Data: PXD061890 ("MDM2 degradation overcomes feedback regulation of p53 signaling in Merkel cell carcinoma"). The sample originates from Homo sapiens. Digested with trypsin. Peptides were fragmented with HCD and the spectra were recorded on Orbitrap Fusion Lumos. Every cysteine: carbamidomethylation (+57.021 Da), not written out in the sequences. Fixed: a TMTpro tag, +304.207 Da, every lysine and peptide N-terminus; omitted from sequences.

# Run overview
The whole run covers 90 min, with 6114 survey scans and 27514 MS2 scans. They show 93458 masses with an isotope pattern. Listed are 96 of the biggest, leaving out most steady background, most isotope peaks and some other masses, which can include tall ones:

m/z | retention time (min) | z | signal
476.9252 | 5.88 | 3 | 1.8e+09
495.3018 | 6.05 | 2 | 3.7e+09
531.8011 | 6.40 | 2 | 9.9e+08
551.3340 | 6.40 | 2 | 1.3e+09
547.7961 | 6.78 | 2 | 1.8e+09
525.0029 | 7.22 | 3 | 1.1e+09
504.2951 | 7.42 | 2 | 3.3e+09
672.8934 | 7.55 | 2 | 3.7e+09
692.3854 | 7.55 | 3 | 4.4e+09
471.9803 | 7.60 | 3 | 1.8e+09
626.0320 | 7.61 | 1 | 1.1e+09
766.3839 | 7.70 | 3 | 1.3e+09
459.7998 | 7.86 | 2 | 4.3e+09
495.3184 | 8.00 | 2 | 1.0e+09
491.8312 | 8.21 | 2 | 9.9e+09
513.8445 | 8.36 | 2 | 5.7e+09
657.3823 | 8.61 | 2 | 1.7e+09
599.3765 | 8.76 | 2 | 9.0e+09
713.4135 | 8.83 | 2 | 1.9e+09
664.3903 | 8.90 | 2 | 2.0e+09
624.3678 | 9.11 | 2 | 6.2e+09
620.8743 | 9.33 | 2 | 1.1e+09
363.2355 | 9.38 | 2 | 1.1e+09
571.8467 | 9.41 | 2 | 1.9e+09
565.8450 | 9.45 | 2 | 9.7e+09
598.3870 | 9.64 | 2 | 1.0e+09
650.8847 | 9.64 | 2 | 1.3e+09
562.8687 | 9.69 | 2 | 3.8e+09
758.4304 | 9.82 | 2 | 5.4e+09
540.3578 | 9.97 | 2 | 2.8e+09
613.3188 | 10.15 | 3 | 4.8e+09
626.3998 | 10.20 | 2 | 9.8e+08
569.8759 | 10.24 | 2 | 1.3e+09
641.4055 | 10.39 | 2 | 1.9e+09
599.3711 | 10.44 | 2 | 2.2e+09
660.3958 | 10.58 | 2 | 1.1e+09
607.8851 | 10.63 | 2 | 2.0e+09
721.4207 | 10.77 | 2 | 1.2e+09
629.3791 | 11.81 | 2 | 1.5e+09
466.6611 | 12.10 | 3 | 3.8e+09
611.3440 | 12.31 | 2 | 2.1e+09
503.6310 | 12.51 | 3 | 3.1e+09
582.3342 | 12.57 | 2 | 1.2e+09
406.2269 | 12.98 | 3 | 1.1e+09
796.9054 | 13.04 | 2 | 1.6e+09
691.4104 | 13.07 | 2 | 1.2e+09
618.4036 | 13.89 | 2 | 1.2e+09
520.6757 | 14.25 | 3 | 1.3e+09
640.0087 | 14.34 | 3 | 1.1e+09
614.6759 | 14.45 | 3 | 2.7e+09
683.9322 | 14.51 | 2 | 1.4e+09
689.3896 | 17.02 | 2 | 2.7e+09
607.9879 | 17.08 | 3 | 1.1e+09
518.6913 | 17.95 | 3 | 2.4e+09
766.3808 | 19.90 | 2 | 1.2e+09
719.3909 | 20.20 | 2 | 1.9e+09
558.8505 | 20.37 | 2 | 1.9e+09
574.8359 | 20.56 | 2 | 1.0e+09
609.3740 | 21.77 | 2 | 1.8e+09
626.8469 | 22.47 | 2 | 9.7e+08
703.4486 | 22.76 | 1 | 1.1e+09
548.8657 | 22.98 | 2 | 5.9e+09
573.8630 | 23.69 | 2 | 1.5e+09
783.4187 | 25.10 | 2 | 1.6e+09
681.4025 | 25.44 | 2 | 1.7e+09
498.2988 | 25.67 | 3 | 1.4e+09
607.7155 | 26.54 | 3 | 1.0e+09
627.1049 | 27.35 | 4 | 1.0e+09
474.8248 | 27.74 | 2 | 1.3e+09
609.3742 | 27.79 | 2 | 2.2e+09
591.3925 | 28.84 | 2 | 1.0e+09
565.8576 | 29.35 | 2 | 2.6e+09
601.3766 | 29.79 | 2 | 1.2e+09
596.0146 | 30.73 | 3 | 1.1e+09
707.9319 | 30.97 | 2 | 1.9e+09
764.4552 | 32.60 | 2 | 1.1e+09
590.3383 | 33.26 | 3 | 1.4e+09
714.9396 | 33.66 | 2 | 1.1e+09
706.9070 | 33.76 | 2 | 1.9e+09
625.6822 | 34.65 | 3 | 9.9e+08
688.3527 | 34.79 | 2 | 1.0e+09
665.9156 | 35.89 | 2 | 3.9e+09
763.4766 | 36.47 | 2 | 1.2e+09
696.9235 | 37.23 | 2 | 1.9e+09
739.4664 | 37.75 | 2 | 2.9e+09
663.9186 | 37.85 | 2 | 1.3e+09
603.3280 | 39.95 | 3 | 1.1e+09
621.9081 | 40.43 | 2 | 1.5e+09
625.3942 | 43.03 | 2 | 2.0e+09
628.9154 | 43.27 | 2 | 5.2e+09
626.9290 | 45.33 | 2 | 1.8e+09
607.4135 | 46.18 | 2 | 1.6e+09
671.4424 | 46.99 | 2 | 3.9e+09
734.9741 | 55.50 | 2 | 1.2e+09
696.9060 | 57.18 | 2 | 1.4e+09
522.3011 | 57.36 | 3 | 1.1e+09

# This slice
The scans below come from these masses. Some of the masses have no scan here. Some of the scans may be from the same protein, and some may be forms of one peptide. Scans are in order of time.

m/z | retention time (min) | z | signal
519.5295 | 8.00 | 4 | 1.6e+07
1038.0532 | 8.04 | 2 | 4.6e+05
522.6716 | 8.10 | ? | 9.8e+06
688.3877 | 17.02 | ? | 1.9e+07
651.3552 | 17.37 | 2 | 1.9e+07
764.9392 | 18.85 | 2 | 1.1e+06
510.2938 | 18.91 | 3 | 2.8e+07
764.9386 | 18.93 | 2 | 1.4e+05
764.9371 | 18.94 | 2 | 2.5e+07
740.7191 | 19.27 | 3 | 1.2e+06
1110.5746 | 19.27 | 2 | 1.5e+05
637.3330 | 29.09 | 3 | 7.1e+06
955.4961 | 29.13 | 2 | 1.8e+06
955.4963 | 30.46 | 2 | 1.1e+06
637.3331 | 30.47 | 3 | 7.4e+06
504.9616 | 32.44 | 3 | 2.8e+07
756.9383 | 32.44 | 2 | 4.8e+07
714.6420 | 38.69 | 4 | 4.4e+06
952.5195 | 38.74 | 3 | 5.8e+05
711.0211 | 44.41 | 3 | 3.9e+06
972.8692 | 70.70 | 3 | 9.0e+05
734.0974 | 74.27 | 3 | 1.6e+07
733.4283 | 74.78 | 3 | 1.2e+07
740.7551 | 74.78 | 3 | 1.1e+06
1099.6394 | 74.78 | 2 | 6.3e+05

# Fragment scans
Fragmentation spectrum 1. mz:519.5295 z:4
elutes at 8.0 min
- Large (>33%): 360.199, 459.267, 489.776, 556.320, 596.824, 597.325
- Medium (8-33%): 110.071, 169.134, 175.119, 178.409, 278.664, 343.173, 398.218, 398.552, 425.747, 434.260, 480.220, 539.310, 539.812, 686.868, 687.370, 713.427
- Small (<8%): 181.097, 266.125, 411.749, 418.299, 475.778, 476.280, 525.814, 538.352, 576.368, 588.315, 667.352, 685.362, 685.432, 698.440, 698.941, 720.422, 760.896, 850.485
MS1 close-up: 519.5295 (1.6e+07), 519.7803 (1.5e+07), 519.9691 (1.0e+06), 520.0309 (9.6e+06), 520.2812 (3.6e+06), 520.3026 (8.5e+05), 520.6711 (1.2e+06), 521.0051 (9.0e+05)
What each peak is:
mz,ion
175.12,y1
360.20,y4
459.27,y5
556.32,y6
278.66,y6 2+
685.36,y7
418.30,b1
576.37,b3
713.43,b4
850.49,b5
425.75,b5 2+
489.78,b6 2+
539.31,b7 2+
596.82,b8 2+
398.22,b8 3+
343.17,y4-NH3
667.35,y7-H2O
588.32,b8-NH3 2+
686.87,b10-H2O 2+
685.43,a4
266.13,internal HQ
480.22,internal HQVD
110.07,immonium H
398.55,b8 3+ iso1
539.81,b7 2+ iso1
597.33,b8 2+ iso1
Candidate sequences:
* IASHHQVDPTEPVGGAR (prob. 99%)

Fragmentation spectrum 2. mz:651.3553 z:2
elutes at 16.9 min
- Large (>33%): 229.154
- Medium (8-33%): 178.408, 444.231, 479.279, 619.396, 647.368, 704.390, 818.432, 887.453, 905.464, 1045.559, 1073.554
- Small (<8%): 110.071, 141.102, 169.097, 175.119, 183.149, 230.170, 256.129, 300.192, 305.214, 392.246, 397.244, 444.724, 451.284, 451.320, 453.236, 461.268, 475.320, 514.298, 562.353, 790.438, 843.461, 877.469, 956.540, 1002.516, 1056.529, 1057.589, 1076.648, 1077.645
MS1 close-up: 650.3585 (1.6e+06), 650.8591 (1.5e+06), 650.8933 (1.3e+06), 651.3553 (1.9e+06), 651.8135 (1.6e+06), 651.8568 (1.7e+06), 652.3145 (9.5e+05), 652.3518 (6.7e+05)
What each peak is:
mz,ion
229.15,y2
300.19,y3
397.24,y4
392.25,b1
479.28,b2
647.37,b4
704.39,b5
818.43,b6
905.46,b7
1002.52,b8
1073.55,b9
461.27,b2-H2O
887.45,b7-H2O
1056.53,b9-NH3
451.28,a2
790.44,a6
877.47,a7
1045.56,a9
141.10,internal PA-CO
169.10,internal PA
256.13,internal SPA
305.21,cleaved tag
Candidate sequences:
* SSPAGNSPAPL (prob. 99%)

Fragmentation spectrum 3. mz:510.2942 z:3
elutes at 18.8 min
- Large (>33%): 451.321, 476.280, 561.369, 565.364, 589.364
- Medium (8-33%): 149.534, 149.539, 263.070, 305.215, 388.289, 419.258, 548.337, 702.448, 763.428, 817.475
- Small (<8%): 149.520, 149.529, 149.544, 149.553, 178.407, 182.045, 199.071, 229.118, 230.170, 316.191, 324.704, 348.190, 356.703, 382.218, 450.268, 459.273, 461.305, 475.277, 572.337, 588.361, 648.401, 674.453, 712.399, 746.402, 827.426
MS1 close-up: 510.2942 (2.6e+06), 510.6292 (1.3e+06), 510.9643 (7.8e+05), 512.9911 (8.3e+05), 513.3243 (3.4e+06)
What each peak is:
mz,ion
451.32,y1
565.36,y2
712.40,y3
356.70,y3 2+
827.43,y4
419.26,b1
476.28,b2
589.36,b3
702.45,b4
817.48,b5
548.34,y2-NH3
648.40,y3-CH4SO
324.70,y3-CH4SO 2+
348.19,y3-NH3 2+
763.43,y4-CH4SO
572.34,b3-NH3
561.37,a3
674.45,a4
229.12,internal LD
263.07,internal DM[Oxidation]
305.22,cleaved tag
Candidate sequences:
* NGLLDM[Oxidation]NK (prob. 99%)

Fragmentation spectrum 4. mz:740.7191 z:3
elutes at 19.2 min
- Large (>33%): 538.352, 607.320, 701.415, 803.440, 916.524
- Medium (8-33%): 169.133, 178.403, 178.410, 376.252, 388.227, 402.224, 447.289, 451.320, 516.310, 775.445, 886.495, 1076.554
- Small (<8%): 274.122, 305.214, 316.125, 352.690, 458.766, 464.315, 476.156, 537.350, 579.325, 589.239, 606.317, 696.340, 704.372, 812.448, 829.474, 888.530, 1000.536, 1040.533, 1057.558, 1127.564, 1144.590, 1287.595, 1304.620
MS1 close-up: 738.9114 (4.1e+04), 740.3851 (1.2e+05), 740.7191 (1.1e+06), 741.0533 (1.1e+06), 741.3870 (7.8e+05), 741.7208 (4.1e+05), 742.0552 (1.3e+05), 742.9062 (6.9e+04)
What each peak is:
mz,ion
451.32,y1
538.35,y2
701.42,y3
829.47,y4
886.50,y5
1000.54,y6
1057.56,y7
1144.59,y8
1304.62,y9
376.25,b1
447.29,b2
607.32,b3
704.37,b4
803.44,b5
916.52,b6
1076.55,b7
812.45,y4-NH3
1040.53,y7-NH3
1127.56,y8-NH3
1287.60,y9-NH3
579.33,a3
775.45,a5
888.53,a6
274.12,internal LC
316.13,internal SGNG
305.21,cleaved tag
Candidate sequences:
* AACPVLCSGNGQYSK (prob. 99%)

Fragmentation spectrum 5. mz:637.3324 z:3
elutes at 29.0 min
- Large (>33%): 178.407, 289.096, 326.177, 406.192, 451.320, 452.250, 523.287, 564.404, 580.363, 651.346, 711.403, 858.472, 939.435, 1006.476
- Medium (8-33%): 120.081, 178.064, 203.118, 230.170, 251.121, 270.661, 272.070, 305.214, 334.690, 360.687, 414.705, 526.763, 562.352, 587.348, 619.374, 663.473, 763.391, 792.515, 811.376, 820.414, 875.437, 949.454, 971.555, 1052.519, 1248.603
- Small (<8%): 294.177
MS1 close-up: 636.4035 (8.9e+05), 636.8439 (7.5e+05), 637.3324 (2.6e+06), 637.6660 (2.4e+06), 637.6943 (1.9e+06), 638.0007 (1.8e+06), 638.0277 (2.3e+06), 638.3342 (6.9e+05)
What each peak is:
mz,ion
451.32,y1
580.36,y2
711.40,y3
858.47,y4
971.56,y5
452.25,b1
523.29,b2
651.35,b3
811.38,b4
939.44,b5
1052.52,b6
562.35,y2-H2O
587.35,b3-CH4SO
875.44,b5-CH4SO
289.10,internal QC
120.08,immonium F
305.21,cleaved tag
Candidate sequences:
* M[Oxidation]AQCQIFMEK (prob. 99%)

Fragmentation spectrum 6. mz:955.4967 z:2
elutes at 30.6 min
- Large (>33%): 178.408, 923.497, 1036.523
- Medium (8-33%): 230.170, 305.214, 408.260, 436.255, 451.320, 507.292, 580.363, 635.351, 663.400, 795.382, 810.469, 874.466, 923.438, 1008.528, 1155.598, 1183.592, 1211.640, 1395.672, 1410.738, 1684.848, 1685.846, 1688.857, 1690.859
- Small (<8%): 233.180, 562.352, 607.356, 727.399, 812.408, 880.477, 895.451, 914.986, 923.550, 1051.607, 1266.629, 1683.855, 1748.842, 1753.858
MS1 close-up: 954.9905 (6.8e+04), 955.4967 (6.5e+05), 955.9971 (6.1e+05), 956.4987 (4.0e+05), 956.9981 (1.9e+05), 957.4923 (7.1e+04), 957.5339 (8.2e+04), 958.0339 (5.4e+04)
What each peak is:
mz,ion
451.32,y1
580.36,y2
727.40,y3
874.47,y4
436.26,b1
507.29,b2
635.35,b3
795.38,b4
923.44,b5
1036.52,b6
1183.59,b7
562.35,y2-H2O
663.40,y3-CH4SO
810.47,y4-CH4SO
923.55,y5-CH4SO
1051.61,y6-CH4SO
1211.64,y7-CH4SO
1410.74,y9-CH4SO
1266.63,b8-CH4SO
1395.67,b9-CH4SO
408.26,a1
607.36,a3
895.45,a5
1008.53,a6
1155.60,a7
923.50,precursor-CH4SO 2+
305.21,cleaved tag
Candidate sequences:
* MAQCQIFM[Oxidation]EK (prob. 99%)

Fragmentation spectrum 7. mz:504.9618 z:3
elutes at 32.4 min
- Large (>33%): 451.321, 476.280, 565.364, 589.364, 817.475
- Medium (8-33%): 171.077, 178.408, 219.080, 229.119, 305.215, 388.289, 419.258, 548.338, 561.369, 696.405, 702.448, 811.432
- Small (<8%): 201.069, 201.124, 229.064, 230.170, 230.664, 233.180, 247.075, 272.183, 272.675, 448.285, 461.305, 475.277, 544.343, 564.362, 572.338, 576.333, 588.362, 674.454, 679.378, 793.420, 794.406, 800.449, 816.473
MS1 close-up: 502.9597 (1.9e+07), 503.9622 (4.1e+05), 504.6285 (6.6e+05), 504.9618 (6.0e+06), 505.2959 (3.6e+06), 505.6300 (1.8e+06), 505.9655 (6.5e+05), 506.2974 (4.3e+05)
Relative to scan 3, this peptide measures about 16.00 Da lighter. Shared peaks include scan 3's b1, b2, b3, b4, b5, y1 and y2. Shifted by that mass: scan 3's y3 to 696.41, y4 to 811.43.
What each peak is:
mz,ion
451.32,y1
565.36,y2
696.41,y3
811.43,y4
419.26,b1
476.28,b2
589.36,b3
702.45,b4
817.48,b5
548.34,y2-NH3
679.38,y3-NH3
793.42,y4-H2O
794.41,y4-NH3
572.34,b3-NH3
800.45,b5-NH3
448.29,a2
561.37,a3
674.45,a4
201.12,internal LD-CO
219.08,internal DM-CO
229.12,internal LD
247.08,internal DM
305.22,cleaved tag
Candidate sequences:
* NGLLDMNK (prob. 99%)

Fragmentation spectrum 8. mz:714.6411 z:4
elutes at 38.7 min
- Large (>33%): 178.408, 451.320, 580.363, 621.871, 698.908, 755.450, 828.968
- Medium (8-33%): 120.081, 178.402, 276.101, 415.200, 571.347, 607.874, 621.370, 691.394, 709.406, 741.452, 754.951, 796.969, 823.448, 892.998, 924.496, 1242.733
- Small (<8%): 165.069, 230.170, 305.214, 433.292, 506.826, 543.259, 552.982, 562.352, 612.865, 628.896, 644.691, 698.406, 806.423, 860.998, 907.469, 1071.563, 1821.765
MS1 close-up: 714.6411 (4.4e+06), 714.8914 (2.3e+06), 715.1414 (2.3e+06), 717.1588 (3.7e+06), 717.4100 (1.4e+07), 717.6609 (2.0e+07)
What each peak is:
mz,ion
451.32,y1
580.36,y2
709.41,y3
823.45,y4
924.50,y5
1071.56,y6
433.29,b2 2+
506.83,b3 2+
571.35,b4 2+
1242.73,b5
621.87,b5 2+
698.91,b7 2+
755.45,b8 2+
828.97,b9 2+
893.00,b10 2+
562.35,y2-H2O
691.39,y3-H2O
806.42,y4-NH3
907.47,y5-NH3
612.87,b5-H2O 2+
276.10,internal M[Oxidation]Q
415.20,internal PGIM[Oxidation]
543.26,internal PGIM[Oxidation]Q
120.08,immonium F
305.21,cleaved tag
Candidate sequences:
* QKFETPGIM[Oxidation]QFTNEEK (prob. 99%)

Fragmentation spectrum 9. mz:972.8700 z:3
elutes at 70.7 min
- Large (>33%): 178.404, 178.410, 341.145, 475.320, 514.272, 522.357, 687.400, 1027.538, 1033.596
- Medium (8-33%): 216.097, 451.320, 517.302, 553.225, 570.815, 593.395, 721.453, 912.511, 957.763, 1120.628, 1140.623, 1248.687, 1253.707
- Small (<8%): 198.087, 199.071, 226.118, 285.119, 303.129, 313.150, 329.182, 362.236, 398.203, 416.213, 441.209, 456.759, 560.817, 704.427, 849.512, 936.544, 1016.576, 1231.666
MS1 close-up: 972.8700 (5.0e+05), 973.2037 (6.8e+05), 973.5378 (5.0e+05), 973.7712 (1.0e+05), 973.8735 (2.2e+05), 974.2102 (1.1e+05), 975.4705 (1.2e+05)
What each peak is:
mz,ion
451.32,y1
522.36,y2
593.40,y3
721.45,y4
849.51,y5
936.54,y6
1033.60,y7
517.30,y7 2+
1120.63,y8
560.82,y8 2+
1248.69,y9
362.24,b1
475.32,b2
687.40,b4
912.51,b6
1027.54,b7
1140.62,b8
1253.71,b9
704.43,y4-NH3
1016.58,y7-NH3
1231.67,y9-NH3
198.09,internal SQ-H2O
216.10,internal SQ
226.12,internal PQ
285.12,internal SQS-H2O
303.13,internal SQS
313.15,internal QSP
329.18,internal ISQ
341.15,internal DPQ
416.21,internal ISQS
441.21,internal PSQQ
553.23,internal PDPQD
Candidate sequences:
* GLPDPQDIISQSLQSPSQQAAK (prob. 99%)

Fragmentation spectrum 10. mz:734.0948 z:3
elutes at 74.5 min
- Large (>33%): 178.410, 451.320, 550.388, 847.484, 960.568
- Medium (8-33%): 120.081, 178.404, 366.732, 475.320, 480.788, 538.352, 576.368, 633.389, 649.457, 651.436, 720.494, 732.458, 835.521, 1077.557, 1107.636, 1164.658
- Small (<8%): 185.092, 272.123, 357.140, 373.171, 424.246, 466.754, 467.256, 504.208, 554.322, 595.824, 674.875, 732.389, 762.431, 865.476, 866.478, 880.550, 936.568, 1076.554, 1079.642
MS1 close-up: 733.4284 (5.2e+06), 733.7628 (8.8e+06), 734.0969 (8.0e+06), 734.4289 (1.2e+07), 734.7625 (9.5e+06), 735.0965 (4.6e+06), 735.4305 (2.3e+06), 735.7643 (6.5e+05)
What each peak is:
mz,ion
451.32,y1
865.48,b6
120.08,immonium F
866.48,b6 iso1
Candidate sequences:
* GAVFEGLGNVASVELK via the M+2 peak (prob. 40%)
* ARFEEHKNEK (prob. 10%)
The evidence is split between these peptides.

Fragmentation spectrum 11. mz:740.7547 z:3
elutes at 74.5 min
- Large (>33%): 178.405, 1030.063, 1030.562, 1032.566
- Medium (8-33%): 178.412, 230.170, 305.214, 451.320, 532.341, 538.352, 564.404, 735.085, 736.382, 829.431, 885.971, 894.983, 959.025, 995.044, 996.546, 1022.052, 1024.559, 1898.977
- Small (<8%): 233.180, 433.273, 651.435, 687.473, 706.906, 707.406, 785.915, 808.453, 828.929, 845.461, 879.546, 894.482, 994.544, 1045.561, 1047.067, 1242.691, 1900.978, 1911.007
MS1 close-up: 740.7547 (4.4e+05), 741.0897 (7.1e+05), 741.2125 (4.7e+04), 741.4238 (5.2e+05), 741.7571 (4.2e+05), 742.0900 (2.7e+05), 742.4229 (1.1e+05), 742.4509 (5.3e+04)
What each peak is:
mz,ion
451.32,y1
564.40,y2
1242.69,y9
706.91,y11 2+
433.27,b2
532.34,b3
808.45,b5
735.09,precursor-NH3 3+
305.21,cleaved tag
707.41,y11 2+ iso1
Candidate sequences:
* GAVFEGLGNVASVELK, carrying a sodium ion in place of a proton (+21.982 Da) at an undetermined site (prob. 40%)

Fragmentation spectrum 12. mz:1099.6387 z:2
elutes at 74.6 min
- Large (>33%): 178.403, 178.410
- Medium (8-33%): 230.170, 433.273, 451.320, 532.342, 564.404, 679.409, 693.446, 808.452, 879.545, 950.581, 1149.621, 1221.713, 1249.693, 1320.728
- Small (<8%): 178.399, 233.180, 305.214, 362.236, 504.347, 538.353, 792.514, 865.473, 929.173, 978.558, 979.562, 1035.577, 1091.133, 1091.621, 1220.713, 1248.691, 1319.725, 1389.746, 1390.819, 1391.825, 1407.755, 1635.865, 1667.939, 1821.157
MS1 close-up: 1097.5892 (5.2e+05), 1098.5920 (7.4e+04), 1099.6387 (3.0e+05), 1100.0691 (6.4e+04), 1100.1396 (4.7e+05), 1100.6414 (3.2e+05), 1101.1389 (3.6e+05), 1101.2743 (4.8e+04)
What each peak is:
mz,ion
451.32,y1
564.40,y2
693.45,y3
792.51,y4
879.55,y5
950.58,y6
1220.71,y9
1390.82,y11
362.24,b1
433.27,b2
532.34,b3
679.41,b4
808.45,b5
865.47,b6
978.56,b7
1035.58,b8
1149.62,b9
1248.69,b10
1319.73,b11
504.35,a3
1091.13,precursor-NH3 2+
305.21,cleaved tag
979.56,b7 iso1
1391.83,y11 iso1
Candidate sequences:
* GAVFEGLGNVASVELK (prob. 99%)

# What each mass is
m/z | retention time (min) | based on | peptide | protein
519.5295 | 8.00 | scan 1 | IASHHQVDPTEPVGGAR | PEG10
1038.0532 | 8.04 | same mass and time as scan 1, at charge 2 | IASHHQVDPTEPVGGAR | PEG10
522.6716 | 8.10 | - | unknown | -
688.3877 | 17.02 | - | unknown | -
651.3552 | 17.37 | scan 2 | SSPAGNSPAPL | a variant or close relative of PEG10
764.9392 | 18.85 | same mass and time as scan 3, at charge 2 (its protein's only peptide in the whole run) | NGLLDM[Oxidation]NK | ERI3 (rests on one peptide)
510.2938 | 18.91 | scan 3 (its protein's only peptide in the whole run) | NGLLDM[Oxidation]NK | ERI3 (rests on one peptide)
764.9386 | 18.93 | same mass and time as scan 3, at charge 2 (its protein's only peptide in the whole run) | NGLLDM[Oxidation]NK | ERI3 (rests on one peptide)
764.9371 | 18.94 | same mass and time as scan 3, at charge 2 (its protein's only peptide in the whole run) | NGLLDM[Oxidation]NK | ERI3 (rests on one peptide)
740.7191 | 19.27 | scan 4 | AACPVLCSGNGQYSK | TENM3 (or a close relative)
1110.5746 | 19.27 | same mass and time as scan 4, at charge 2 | AACPVLCSGNGQYSK | TENM3 (or a close relative)
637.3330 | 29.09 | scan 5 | M[Oxidation]AQCQIFMEK | PEG10
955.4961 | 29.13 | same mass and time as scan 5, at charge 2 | M[Oxidation]AQCQIFMEK | PEG10
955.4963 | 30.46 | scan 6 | MAQCQIFM[Oxidation]EK | PEG10
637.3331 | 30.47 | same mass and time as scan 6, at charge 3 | MAQCQIFM[Oxidation]EK | PEG10
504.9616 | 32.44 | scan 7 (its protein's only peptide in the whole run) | NGLLDMNK | ERI3 (rests on one peptide)
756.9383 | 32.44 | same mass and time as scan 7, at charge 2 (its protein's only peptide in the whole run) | NGLLDMNK | ERI3 (rests on one peptide)
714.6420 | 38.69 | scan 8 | QKFETPGIM[Oxidation]QFTNEEK | OGDH
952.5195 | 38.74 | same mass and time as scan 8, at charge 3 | QKFETPGIM[Oxidation]QFTNEEK | OGDH
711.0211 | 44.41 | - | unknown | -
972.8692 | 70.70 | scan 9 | GLPDPQDIISQSLQSPSQQAAK | TENM3
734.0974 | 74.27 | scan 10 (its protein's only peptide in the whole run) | GAVFEGLGNVASVELK via the M+2 peak (only a guess) | C17orf75, if the peptide is right (rests on one peptide)
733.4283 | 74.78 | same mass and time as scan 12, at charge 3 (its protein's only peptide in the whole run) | GAVFEGLGNVASVELK | C17orf75 (rests on one peptide)
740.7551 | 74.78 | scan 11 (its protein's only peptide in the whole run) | GAVFEGLGNVASVELK with a sodium ion in place of a proton (+21.982 Da); the site is not settled (only a guess) | C17orf75, if the peptide is right (rests on one peptide)
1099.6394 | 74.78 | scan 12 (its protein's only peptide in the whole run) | GAVFEGLGNVASVELK | C17orf75 (rests on one peptide)

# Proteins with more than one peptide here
- Scans 1, 2, 5 and 6: 3 peptides of Retrotransposon-derived protein PEG10 (PEG10, Q86TG7) or of its close relatives.
- Scans 4 and 9: 2 peptides of Teneurin-3 (TENM3, Q9P273). These scans cover residues 547-561 and 814-835 of its 2699 residues. 1 of the peptides could also come from a close relative.